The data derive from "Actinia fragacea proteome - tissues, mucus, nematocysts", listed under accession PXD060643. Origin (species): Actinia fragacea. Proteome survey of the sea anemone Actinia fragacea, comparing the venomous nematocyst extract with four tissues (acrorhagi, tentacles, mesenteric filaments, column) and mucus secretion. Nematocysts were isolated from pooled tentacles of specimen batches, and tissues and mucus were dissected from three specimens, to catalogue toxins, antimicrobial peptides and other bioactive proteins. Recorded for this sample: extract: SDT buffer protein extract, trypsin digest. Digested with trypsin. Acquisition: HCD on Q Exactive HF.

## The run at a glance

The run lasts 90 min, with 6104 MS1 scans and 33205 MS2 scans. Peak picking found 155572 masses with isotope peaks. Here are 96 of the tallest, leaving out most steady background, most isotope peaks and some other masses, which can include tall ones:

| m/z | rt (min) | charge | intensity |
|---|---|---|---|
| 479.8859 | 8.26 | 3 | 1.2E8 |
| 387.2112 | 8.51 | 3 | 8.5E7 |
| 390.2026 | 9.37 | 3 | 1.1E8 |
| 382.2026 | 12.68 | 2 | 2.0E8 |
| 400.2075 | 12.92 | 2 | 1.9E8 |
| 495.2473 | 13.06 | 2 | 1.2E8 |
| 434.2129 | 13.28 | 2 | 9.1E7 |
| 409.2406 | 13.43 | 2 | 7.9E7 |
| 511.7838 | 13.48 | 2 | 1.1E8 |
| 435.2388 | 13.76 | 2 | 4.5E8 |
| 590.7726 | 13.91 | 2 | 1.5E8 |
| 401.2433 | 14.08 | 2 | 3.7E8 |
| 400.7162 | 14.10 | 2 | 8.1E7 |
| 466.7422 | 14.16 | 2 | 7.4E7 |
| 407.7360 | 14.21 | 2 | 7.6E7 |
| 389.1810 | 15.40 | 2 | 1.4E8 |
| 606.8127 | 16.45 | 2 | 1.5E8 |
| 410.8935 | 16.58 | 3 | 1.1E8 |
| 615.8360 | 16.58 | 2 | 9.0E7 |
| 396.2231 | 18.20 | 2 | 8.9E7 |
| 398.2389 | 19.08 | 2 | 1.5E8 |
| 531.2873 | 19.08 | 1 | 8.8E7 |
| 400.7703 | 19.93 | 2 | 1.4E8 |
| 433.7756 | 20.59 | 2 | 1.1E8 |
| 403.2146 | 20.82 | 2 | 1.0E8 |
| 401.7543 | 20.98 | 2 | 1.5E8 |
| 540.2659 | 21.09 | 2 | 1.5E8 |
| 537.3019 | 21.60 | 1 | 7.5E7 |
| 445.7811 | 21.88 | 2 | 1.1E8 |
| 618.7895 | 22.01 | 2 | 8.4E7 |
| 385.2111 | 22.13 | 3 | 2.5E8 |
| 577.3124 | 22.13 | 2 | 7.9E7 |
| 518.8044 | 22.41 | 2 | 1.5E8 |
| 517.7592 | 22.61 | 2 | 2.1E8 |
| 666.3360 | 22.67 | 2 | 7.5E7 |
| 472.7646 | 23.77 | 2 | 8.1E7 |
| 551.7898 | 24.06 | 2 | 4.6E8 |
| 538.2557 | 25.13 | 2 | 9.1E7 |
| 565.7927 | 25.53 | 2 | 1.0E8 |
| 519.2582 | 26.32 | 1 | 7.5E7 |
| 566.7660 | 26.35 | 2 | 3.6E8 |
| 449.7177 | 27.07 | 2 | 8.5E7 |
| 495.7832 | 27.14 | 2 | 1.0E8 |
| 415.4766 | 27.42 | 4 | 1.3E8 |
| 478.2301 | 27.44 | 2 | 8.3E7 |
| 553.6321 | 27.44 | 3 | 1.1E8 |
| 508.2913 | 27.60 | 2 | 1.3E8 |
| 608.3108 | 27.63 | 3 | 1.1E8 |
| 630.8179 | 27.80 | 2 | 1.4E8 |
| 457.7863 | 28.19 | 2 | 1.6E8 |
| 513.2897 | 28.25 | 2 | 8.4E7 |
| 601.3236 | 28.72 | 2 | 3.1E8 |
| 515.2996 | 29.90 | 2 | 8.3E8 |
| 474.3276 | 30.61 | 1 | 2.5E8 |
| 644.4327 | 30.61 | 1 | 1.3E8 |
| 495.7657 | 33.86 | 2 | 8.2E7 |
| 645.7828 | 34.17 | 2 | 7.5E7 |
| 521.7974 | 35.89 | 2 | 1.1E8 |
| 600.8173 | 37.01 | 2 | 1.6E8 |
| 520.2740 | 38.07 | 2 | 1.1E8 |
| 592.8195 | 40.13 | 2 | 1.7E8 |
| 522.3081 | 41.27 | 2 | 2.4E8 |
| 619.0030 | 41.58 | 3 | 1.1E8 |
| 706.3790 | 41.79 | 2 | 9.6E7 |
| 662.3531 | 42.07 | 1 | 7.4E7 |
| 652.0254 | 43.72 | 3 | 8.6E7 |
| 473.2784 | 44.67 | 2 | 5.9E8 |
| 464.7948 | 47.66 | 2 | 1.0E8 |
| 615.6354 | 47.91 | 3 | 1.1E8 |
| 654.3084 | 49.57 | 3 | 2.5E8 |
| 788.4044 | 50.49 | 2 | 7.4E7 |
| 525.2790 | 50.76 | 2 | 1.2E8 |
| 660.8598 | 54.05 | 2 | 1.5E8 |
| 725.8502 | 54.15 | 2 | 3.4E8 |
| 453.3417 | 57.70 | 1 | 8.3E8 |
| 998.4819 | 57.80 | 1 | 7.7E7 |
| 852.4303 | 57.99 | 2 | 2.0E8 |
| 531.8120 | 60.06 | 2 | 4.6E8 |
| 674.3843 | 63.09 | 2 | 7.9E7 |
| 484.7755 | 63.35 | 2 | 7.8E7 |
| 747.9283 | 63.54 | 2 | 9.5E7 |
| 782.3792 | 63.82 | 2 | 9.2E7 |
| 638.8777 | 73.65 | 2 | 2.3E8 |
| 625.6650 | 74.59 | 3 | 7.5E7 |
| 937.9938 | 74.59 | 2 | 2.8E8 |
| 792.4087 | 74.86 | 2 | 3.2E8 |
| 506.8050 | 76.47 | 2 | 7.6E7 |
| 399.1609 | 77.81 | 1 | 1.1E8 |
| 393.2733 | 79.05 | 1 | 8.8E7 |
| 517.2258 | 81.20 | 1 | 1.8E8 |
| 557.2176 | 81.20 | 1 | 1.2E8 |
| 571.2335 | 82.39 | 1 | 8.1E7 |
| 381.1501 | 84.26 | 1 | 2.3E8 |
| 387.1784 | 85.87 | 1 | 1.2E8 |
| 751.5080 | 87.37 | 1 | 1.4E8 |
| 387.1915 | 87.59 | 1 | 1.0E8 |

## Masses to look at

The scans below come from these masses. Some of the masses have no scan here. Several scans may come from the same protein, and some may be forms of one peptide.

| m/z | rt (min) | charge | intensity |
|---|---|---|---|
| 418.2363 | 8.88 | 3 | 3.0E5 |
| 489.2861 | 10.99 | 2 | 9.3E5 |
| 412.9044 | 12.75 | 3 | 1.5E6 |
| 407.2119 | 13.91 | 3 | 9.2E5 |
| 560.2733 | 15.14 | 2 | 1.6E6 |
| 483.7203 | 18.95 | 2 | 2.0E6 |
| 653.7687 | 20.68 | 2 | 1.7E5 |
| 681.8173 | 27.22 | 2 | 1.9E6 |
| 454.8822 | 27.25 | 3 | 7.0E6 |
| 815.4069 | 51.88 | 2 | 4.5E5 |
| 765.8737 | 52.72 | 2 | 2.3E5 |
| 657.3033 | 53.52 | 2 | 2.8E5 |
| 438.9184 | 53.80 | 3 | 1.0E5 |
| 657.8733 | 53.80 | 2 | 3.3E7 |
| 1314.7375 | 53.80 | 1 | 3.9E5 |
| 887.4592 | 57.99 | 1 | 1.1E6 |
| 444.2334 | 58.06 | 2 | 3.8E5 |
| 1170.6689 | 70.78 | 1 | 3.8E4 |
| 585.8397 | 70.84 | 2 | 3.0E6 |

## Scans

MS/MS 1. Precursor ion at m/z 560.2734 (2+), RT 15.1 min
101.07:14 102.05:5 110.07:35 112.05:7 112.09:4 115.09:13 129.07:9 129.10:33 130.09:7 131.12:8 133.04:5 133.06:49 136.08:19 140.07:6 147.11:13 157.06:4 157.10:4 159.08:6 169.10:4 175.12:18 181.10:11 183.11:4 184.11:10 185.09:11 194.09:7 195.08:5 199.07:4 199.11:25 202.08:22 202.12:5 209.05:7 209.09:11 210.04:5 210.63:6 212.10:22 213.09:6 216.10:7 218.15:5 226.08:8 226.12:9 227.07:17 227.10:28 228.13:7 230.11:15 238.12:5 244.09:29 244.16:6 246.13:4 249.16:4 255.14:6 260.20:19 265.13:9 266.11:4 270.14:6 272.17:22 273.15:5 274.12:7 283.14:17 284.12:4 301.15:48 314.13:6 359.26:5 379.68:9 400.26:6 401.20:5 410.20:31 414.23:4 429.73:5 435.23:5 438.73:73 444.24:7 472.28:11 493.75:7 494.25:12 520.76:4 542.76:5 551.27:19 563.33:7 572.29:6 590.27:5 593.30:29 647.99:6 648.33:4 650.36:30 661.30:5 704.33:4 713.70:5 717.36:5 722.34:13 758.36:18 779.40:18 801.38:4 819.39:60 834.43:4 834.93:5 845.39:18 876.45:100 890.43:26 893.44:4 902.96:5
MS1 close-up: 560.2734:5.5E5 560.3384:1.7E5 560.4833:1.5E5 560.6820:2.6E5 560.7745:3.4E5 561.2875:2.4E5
Matches:
1. DQPESYKPR - 0.99
What each peak is: 876.45 is y7 | 438.73 is y7++ | 650.36 is y5 | 244.09 is b2 | 272.17 is y2 | 136.08 is imm Y | 551.27 is precursor-H2O++ | 779.40 is y6 | 175.12 is y1 | 227.07 is b2-NH3 | 101.07 is imm Q | 494.25 is y8-NH3++ | 226.08 is b2-H2O | 493.75 is y8-H2O++ | 563.33 is y4 | 216.10 is a2 | 314.13 is internal PES | 255.14 is y2-NH3 | 400.26 is y3 | 429.73 is y7-H2O++ | 102.05 is imm E | 112.09 is imm R-NH3

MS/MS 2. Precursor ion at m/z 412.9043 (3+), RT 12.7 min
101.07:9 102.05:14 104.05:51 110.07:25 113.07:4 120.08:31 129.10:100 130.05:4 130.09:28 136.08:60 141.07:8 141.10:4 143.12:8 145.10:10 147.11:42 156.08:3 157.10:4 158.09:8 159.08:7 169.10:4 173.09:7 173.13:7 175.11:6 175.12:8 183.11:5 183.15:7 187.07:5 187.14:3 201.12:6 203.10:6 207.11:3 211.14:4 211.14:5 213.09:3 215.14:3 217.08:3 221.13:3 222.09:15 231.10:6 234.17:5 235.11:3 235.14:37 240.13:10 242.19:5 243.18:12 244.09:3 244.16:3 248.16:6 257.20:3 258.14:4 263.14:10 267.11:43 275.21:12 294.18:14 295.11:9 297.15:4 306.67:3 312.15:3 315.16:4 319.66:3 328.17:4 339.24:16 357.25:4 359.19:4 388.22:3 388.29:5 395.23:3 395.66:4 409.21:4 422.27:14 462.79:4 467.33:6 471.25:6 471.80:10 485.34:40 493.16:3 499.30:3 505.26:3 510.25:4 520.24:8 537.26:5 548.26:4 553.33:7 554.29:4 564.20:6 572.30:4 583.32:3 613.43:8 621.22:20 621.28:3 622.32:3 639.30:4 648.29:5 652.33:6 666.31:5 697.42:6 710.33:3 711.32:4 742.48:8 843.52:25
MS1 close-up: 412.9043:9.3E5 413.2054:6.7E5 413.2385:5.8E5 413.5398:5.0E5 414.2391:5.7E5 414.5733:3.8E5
Matches:
1. MYVTEKPLKK - 0.99
What each peak is: 129.10 is y1-H2O | 136.08 is imm Y | 104.05 is imm M | 267.11 is a2 | 147.11 is y1 | 485.34 is y4 | 130.09 is y1-NH3 | 843.52 is y7 | 339.24 is internal KPL | 102.05 is imm E | 422.27 is y7++ | 275.21 is y2 | 243.18 is y4++ | 471.80 is y8++ | 295.11 is b2 | 742.48 is y6 | 613.43 is y5 | 553.33 is y9++ | 467.33 is y4-H2O | 388.29 is y3 | 359.19 is internal TEK | 462.79 is y8-H2O++ | 257.20 is y2-H2O

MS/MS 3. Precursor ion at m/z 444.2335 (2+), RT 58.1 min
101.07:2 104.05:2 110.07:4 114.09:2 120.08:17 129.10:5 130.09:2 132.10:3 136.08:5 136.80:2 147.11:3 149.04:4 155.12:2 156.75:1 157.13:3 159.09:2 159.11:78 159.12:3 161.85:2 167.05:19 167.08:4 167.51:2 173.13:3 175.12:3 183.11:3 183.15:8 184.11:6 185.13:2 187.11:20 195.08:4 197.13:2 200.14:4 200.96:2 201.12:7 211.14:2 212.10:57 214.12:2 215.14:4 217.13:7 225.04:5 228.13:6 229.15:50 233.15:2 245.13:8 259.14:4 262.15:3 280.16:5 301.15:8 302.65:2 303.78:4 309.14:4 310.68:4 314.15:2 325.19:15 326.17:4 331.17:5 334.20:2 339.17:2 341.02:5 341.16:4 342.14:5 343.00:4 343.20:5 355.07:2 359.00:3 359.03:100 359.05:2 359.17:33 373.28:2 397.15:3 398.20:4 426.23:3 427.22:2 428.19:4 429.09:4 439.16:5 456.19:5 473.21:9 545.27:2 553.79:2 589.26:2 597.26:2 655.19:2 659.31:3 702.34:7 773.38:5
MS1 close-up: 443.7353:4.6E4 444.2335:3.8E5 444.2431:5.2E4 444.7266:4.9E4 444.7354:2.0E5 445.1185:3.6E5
Matches:
1. SVNPFNPI - 0.98
What each peak is: 159.11 is a2 | 229.15 is y2 | 359.17 is internal NPF | 187.11 is b2 | 120.08 is imm F | 325.19 is y3-H2O | 473.21 is internal NPFN | 301.15 is b3 | 343.20 is y3 | 398.20 is b4 | 326.17 is y3-NH3 | 132.10 is y1 | 659.31 is b6 | 211.14 is y2-H2O | 114.09 is y1-H2O | 545.27 is b5

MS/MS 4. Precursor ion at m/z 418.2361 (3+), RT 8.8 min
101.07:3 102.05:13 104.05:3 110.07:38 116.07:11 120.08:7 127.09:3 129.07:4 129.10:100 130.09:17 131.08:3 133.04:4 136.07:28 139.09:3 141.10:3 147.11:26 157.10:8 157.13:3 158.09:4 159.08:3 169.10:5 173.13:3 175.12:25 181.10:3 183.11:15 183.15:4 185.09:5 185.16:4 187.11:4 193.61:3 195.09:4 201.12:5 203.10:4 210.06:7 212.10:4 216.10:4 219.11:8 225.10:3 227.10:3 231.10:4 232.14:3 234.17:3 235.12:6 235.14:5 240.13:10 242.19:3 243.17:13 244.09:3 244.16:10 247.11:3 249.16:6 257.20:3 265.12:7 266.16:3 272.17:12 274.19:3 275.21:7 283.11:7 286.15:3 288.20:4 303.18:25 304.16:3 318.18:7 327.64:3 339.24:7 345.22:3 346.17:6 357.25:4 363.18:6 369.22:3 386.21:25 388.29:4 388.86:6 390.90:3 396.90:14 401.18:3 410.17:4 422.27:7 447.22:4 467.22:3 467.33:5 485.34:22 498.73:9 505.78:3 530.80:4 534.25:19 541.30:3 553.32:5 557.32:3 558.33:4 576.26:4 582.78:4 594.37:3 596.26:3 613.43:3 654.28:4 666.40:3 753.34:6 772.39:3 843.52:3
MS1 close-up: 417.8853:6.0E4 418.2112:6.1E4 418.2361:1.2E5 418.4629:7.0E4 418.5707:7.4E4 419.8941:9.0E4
Compared with scan 2, the neutral mass is about 16.00 Da heavier. Shared peaks include scan 2's y1, y2, y3, y4, y4++, y5, y7 and y7++.
Matches:
1. M[Oxidation]YVTEKPLKK - 0.99
What each peak is: 129.10 is y1-H2O | 136.07 is imm Y | 147.11 is y1 | 485.34 is y4 | 130.09 is y1-NH3 | 396.90 is precursor-CH4SO+++ | 243.17 is y4++ | 102.05 is imm E | 283.11 is a2 | 275.21 is y2 | 422.27 is y7++ | 346.17 is b3-CH4SO | 467.33 is y4-H2O | 576.26 is b5-CH4SO | 410.17 is b3 | 447.22 is b4-CH4SO | 388.29 is y3 | 613.43 is y5 | 843.52 is y7 | 369.22 is y9+++ | 257.20 is y2-H2O | 104.05 is imm M | 247.11 is b2-CH4SO

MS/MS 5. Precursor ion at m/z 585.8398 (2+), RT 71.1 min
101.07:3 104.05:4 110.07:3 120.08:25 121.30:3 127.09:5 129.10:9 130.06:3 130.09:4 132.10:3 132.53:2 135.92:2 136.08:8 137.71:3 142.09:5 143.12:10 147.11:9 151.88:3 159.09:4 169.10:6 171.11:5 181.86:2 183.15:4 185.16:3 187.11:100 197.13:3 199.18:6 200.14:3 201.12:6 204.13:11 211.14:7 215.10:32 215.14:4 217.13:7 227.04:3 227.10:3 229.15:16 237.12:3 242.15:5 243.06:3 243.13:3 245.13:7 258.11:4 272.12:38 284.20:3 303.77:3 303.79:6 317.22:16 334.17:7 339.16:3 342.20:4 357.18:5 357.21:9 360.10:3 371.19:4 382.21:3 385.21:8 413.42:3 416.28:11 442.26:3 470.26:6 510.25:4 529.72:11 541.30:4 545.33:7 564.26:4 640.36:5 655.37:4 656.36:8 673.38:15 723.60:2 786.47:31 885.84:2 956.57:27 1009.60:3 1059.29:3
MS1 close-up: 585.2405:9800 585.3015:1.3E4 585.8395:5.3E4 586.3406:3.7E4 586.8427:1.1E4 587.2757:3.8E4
Matches:
1. DVGLLQEVLGK - 0.99
What each peak is: 187.11 is a2 | 272.12 is b3 | 215.10 is b2 | 786.47 is y7 | 956.57 is y9 | 317.22 is y3 | 673.38 is y6 | 204.13 is y2 | 416.28 is y4 | 143.12 is internal GL-CO | 129.10 is y1-H2O | 357.21 is a4 | 147.11 is y1 | 385.21 is b4 | 656.36 is y6-NH3 | 545.33 is y5 | 470.26 is internal LQEV | 357.18 is internal QEV | 242.15 is internal LQ | 171.11 is internal GL | 371.19 is internal LQE | 130.09 is y1-NH3 | 655.37 is y6-H2O | 258.11 is internal QE | 342.20 is internal EVL | 284.20 is internal GLL | 101.07 is imm Q | 339.16 is internal QEV-H2O

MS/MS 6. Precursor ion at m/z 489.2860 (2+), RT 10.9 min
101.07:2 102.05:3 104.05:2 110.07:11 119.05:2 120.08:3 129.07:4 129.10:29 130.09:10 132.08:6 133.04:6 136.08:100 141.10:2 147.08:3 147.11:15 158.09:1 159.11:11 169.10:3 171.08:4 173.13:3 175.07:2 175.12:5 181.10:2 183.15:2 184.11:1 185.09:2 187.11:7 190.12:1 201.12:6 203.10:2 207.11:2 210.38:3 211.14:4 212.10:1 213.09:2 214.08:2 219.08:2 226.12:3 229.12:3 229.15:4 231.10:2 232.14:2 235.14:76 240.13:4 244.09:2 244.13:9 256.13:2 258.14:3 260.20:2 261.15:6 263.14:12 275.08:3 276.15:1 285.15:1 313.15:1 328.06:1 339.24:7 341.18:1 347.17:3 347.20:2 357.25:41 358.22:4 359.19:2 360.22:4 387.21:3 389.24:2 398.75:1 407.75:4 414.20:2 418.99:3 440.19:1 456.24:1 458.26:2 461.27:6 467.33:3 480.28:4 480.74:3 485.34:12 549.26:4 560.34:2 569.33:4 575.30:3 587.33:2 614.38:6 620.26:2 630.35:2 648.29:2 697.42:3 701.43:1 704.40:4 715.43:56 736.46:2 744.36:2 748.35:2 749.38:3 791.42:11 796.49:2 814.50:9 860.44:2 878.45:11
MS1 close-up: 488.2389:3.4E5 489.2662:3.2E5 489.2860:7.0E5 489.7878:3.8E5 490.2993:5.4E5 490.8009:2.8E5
Matches:
1. YVTEKPLK - 0.99
What each peak is: 136.08 is imm Y | 235.14 is a2 | 715.43 is y6 | 357.25 is y3 | 129.10 is y1-H2O | 147.11 is y1 | 485.34 is y4 | 263.14 is b2 | 130.09 is y1-NH3 | 814.50 is y7 | 339.24 is y3-H2O | 201.12 is internal VT | 614.38 is y5 | 240.13 is internal EK-H2O | 211.14 is internal PL | 407.75 is y7++ | 480.28 is precursor-H2O++ | 358.22 is y6++ | 258.14 is internal EK | 467.33 is y4-H2O | 697.42 is y6-H2O | 102.05 is imm E | 173.13 is internal VT-CO | 359.19 is internal TEK | 260.20 is y2 | 183.15 is internal PL-CO | 231.10 is internal TE | 458.26 is internal VTEK | 796.49 is y7-H2O | 203.10 is internal TE-CO | 213.09 is internal TE-H2O | 341.18 is internal TEK-H2O | 398.75 is y7-H2O++ | 456.24 is internal TEKP

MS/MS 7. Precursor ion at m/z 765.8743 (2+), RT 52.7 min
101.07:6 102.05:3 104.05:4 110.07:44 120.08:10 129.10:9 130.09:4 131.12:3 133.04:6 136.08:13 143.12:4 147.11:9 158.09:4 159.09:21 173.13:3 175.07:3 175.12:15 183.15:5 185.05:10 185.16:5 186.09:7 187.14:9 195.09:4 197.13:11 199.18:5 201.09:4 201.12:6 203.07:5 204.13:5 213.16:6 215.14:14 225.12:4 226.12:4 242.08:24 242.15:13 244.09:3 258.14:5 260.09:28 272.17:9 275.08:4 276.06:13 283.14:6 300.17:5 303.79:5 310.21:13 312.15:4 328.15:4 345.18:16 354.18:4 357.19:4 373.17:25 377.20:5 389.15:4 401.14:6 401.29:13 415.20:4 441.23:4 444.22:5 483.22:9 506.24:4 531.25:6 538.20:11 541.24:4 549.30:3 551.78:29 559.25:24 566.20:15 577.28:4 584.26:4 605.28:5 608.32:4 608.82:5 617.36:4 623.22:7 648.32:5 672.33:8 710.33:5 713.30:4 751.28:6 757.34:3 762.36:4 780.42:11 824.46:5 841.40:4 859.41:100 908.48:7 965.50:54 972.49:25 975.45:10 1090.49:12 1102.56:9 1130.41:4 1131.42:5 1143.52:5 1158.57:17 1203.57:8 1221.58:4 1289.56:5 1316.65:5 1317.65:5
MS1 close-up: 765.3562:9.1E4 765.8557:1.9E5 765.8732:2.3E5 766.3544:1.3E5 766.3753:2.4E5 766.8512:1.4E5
Matches:
1. DSGLWIPNAAETEK - 0.99
What each peak is: 859.41 is y8 | 260.09 is b3 | 972.49 is y9 | 373.17 is b4 | 242.08 is b3-H2O | 559.25 is b5 | 159.09 is imm W | 1158.57 is y10 | 345.18 is a4 | 185.05 is b2-H2O | 483.22 is internal PNAAE | 129.10 is y1-H2O | 147.11 is y1 | 672.33 is b6 | 283.14 is internal PNA | 531.25 is a5 | 203.07 is b2 | 258.14 is y2-H2O | 444.22 is internal SGLW | 648.32 is y6 | 377.20 is y3 | 130.09 is y1-NH3 | 354.18 is internal PNAA | 841.40 is y8-H2O | 584.26 is internal PNAAET | 577.28 is y5 | 357.19 is internal GLW | 541.24 is b5-H2O | 506.24 is y4 | 762.36 is y7 | 175.07 is a2 | 102.05 is imm E

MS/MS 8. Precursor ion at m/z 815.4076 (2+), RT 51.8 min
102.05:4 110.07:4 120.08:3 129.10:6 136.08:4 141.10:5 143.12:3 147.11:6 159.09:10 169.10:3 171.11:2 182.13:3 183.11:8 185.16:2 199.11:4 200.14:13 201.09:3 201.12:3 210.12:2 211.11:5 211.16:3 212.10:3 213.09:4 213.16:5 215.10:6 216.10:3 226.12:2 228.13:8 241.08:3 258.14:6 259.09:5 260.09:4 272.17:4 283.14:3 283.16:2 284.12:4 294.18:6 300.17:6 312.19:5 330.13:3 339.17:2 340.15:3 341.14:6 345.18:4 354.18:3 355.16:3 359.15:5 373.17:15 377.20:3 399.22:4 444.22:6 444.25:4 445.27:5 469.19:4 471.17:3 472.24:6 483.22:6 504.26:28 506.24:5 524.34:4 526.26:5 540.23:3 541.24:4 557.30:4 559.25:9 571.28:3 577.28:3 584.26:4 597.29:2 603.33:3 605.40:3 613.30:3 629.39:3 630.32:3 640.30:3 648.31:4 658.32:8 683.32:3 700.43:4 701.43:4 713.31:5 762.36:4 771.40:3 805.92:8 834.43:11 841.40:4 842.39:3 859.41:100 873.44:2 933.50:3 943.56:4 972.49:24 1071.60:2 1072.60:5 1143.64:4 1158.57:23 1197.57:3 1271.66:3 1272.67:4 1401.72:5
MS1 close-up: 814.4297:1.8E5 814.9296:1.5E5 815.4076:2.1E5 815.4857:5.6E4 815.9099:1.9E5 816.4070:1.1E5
Against scan 7, this peptide measures about 99.07 Da heavier. Recurring here: scan 7's y3, y4, y5, y6, y7, y8, y9 and y10. Moved by the same mass: scan 7's b3 to 359.15 (b4 here), b4 to 472.24 (b5 here), b5 to 658.32 (b6 here), b6 to 771.40 (b7 here).
Matches:
1. VDSGLWIPNAAETEK - 0.99
What each peak is: 859.41 is y8 | 972.49 is y9 | 1158.57 is y10 | 373.17 is y7-NH3++ | 159.09 is imm W | 658.32 is b6 | 483.22 is internal PNAAE | 147.11 is y1 | 341.14 is b4-H2O | 472.24 is b5 | 258.14 is y2-H2O | 129.10 is y1-H2O | 300.17 is internal LW | 444.22 is internal SGLW | 215.10 is b2 | 506.24 is y4 | 359.15 is b4 | 284.12 is b3-H2O | 272.17 is internal LW-CO | 584.26 is internal PNAAET | 1272.67 is y11 13C | 260.09 is internal DSG | 102.05 is imm E | 841.40 is y8-H2O | 648.31 is y6 | 444.25 is a5 | 762.36 is y7 | 630.32 is a6 | 354.18 is internal PNAA | 577.28 is y5 | 212.10 is internal PN | 1271.66 is y11 | 640.30 is b6-H2O | 201.09 is internal AE | 842.39 is y8-NH3 | 283.14 is internal PNA | 771.40 is b7 | 377.20 is y3 | 143.12 is internal GL-CO | 571.28 is y10-NH3++ | 171.11 is internal GL

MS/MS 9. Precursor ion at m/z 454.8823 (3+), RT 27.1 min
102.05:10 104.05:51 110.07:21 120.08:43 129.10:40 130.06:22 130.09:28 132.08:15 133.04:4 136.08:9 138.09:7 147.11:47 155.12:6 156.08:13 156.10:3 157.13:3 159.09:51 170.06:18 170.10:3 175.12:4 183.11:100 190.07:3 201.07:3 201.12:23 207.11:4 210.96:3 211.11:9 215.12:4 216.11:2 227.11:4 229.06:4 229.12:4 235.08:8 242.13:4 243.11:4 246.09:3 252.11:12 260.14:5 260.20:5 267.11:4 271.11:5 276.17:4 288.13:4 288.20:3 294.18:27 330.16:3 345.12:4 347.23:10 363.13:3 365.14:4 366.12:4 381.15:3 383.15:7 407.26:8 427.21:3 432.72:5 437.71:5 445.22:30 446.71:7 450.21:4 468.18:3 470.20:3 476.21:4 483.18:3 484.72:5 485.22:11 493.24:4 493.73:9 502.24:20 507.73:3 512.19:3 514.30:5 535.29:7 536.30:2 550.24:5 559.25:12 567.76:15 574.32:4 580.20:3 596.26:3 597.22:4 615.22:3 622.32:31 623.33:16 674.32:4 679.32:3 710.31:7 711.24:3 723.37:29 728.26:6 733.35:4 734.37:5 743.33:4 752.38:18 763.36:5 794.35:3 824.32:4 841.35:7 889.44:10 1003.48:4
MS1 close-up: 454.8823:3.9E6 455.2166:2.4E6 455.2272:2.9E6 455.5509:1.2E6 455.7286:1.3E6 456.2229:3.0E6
Matches:
1. EVMNHESELFK - 0.99
What each peak is: 104.05 is imm M | 147.11 is y1 | 120.08 is imm F | 129.10 is y1-H2O | 445.22 is y7++ | 130.09 is y1-NH3 | 294.18 is y2 | 201.12 is a2 | 110.07 is imm H | 502.24 is y8++ | 752.38 is y6 | 623.33 is y5 | 567.76 is y9++ | 559.25 is y9-NH3++ | 102.05 is a1 | 889.44 is y7 | 493.73 is y8-NH3++ | 211.11 is b2-H2O | 407.26 is y3 | 383.15 is internal MNH | 734.37 is y6-H2O | 229.12 is b2 | 1003.48 is y8 | 276.17 is y2-H2O | 493.24 is y8-H2O++ | 381.15 is internal NHE | 483.18 is internal HESE | 468.18 is internal NHES | 512.19 is internal MNHE | 330.16 is internal SEL | 536.30 is y4
Looks chimeric with: WTSGMSIK, charge 2, m/z 455.23; its peaks: 260.20 is y2 | 288.13 is b2 | 347.23 is y3 | 535.29 is y5 | 622.32 is y6 | 723.37 is y7

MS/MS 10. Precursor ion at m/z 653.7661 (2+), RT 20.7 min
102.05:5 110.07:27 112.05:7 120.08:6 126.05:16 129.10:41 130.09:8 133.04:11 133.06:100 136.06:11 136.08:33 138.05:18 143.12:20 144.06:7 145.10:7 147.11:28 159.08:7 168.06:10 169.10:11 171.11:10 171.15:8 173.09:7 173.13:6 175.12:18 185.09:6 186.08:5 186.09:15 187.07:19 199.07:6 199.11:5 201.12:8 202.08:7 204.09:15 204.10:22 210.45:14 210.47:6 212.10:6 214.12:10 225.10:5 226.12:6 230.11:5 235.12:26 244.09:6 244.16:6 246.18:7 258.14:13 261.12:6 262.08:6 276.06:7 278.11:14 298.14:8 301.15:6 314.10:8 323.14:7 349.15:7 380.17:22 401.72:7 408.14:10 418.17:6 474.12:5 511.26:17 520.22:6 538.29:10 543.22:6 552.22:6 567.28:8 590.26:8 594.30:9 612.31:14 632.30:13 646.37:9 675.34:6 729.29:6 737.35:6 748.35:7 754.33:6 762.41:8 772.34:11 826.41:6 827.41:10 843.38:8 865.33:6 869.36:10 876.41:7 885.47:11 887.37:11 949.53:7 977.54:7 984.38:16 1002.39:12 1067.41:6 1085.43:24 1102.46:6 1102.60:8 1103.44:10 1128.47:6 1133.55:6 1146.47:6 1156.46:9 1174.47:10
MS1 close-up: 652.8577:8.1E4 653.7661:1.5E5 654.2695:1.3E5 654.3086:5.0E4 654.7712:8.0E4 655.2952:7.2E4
Matches:
1. HPYLTC[Carbamidomethyl]DDTAN - 0.90
What each peak is: 133.06 is y1 | 136.08 is imm Y | 110.07 is imm H | 235.12 is b2 | 1085.43 is b9-H2O | 204.10 is y2 | 380.17 is b3-H2O | 187.07 is y2-NH3 | 511.26 is b4 | 984.38 is b8-H2O | 186.09 is y2-H2O | 612.31 is b5 | 1002.39 is b8 | 772.34 is b6 | 133.04 is imm C(cam) | 887.37 is b7 | 1174.47 is b10 | 1103.44 is b9 | 869.36 is b7-H2O | 1156.46 is b10-H2O | 594.30 is b5-H2O | 552.22 is b9++ | 543.22 is b9-H2O++ | 754.33 is b6-H2O

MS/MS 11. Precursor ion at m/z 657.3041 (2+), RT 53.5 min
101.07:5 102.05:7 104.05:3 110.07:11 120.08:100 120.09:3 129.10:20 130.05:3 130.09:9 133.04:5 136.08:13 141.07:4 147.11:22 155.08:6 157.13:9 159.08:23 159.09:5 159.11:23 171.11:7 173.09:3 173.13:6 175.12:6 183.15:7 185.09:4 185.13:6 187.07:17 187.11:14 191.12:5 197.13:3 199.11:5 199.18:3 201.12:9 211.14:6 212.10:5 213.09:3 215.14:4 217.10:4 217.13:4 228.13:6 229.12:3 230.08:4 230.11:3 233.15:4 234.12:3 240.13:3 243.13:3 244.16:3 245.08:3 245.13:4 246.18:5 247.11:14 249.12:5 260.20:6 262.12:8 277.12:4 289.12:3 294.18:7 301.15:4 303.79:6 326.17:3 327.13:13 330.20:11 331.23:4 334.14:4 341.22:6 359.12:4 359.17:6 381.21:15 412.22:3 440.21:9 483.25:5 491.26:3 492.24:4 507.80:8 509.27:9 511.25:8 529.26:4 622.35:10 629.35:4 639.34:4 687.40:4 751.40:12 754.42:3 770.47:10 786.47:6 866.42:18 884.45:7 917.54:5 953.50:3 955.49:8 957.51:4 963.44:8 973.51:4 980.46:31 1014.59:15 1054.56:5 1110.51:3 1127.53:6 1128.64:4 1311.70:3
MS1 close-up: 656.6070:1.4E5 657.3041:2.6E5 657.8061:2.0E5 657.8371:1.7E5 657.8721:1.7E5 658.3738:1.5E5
Matches:
1. DAFNDELQSFK - 0.99
What each peak is: 120.08 is imm F | 980.46 is y8 | 159.08 is a2 | 147.11 is y1 | 129.10 is y1-H2O | 866.42 is y7 | 187.07 is b2 | 381.21 is y3 | 751.40 is y6 | 622.35 is y5 | 130.09 is y1-NH3 | 509.27 is y4 | 963.44 is y8-NH3 | 294.18 is y2 | 102.05 is imm E | 1127.53 is y9 | 101.07 is imm Q | 359.12 is internal NDE | 334.14 is b3 | 492.24 is y4-NH3 | 1110.51 is y9-NH3 | 491.26 is y4-H2O

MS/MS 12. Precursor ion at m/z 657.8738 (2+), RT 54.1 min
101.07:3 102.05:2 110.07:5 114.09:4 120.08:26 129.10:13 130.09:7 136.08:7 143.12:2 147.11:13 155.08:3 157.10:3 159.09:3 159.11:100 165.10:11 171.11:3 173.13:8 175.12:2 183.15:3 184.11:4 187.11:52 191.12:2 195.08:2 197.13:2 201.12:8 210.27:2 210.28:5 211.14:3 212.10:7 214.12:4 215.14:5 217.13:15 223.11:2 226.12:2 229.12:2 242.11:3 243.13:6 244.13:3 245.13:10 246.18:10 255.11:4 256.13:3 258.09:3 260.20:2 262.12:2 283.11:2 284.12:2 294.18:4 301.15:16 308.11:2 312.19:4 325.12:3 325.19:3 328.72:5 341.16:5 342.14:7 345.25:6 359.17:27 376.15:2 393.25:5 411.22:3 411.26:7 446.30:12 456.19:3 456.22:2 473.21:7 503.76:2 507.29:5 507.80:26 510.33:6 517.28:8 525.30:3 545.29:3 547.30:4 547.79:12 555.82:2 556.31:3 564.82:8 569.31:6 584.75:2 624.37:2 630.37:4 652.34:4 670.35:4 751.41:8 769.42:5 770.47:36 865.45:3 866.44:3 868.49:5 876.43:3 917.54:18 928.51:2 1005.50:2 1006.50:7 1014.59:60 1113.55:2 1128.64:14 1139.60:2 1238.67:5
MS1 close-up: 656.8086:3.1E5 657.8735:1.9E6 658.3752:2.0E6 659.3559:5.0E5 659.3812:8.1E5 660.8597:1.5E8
Compared with scan 3, this peptide measures about 427.28 Da heavier. The peaks in common include scan 3's b2 and b3. Moved by the same mass: that scan's y3 to 770.47 (y7 here).
Matches:
1. SVNPFNPITVVK - 0.99
What each peak is: 159.11 is a2 | 1014.59 is y9 | 187.11 is b2 | 770.47 is y7 | 359.17 is internal NPF | 120.08 is imm F | 507.80 is y9++ | 917.54 is y8 | 301.15 is b3 | 217.13 is internal PF-CO | 1128.64 is y10 | 147.11 is y1 | 129.10 is y1-H2O | 446.30 is y4 | 246.18 is y2 | 245.13 is internal PF | 201.12 is internal TV | 564.82 is y10++ | 173.13 is internal TV-CO | 411.26 is internal PITV | 130.09 is y1-NH3 | 212.10 is internal NP | 473.21 is internal NPFN | 569.31 is internal PFNPI | 345.25 is y3 | 510.33 is internal PITVV | 215.14 is internal IT | 328.72 is y6++ | 670.35 is internal PFNPIT | 214.12 is internal VN | 184.11 is internal NP-CO | 312.19 is internal PIT | 294.18 is internal PIT-H2O | 183.15 is internal PI-CO | 556.31 is y10-NH3++ | 325.19 is internal NPI | 211.14 is internal PI | 262.12 is internal FN | 284.12 is b3-NH3 | 456.22 is internal PFNP | 555.82 is y10-H2O++ | 197.13 is internal IT-H2O

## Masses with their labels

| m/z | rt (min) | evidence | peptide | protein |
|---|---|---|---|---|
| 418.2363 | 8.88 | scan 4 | M[Oxidation]YVTEKPLKK | Gelsolin-like protein 1 (A0A6P8IEX9) |
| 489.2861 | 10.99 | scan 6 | YVTEKPLK | Gelsolin-like protein 1 (A0A6P8IEX9) |
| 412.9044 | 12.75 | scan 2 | MYVTEKPLKK | Gelsolin-like protein 1 (A0A6P8IEX9) |
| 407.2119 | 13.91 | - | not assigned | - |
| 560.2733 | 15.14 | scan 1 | DQPESYKPR | Gelsolin-like protein 1 (A0A6P8IEX9) |
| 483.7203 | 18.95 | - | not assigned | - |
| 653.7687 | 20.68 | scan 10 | HPYLTC[Carbamidomethyl]DDTAN | Hsp90 chaperone protein kinase-targeting subunit (A0A6P8HY62) |
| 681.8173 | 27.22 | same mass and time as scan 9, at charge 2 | EVMNHESELFK | Gelsolin-like protein 1 (A0A6P8IEX9) |
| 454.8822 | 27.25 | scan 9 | EVMNHESELFK | Gelsolin-like protein 1 (A0A6P8IEX9) |
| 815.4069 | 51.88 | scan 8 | VDSGLWIPNAAETEK | Hsp90 chaperone protein kinase-targeting subunit (A0A6P8HY62) |
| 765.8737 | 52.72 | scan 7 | DSGLWIPNAAETEK | Hsp90 chaperone protein kinase-targeting subunit (A0A6P8HY62) |
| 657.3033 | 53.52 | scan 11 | DAFNDELQSFK | Hsp90 chaperone protein kinase-targeting subunit (A0A6P8HY62) |
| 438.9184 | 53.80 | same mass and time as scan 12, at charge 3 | SVNPFNPITVVK | Gelsolin-like protein 1 (A0A6P8IEX9) |
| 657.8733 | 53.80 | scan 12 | SVNPFNPITVVK | Gelsolin-like protein 1 (A0A6P8IEX9) |
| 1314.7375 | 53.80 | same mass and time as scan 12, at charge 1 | SVNPFNPITVVK | Gelsolin-like protein 1 (A0A6P8IEX9) |
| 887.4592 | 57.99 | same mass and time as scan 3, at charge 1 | SVNPFNPI | Gelsolin-like protein 1 (A0A6P8IEX9) |
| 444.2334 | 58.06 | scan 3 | SVNPFNPI | Gelsolin-like protein 1 (A0A6P8IEX9) |
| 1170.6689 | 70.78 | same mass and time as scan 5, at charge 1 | DVGLLQEVLGK | Hsp90 chaperone protein kinase-targeting subunit (A0A6P8HY62) |
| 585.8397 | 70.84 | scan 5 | DVGLLQEVLGK | Hsp90 chaperone protein kinase-targeting subunit (A0A6P8HY62) |

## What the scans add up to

- Scans 1, 2, 3, 4, 6, 9 and 12: 6 peptides of Gelsolin-like protein 1 (LOC116300251, A0A6P8IEX9, Actinia tenebrosa). These scans cover residues 130-140, 160-168, 179-188 and 345-356 of its 369 residues.
- Scans 5, 7, 8, 10 and 11: 5 peptides of Hsp90 chaperone protein kinase-targeting subunit (LOC116294142, A0A6P8HY62, Actinia tenebrosa). These scans cover residues 174-184, 249-259, 312-322 and 336-350 of its 375 residues.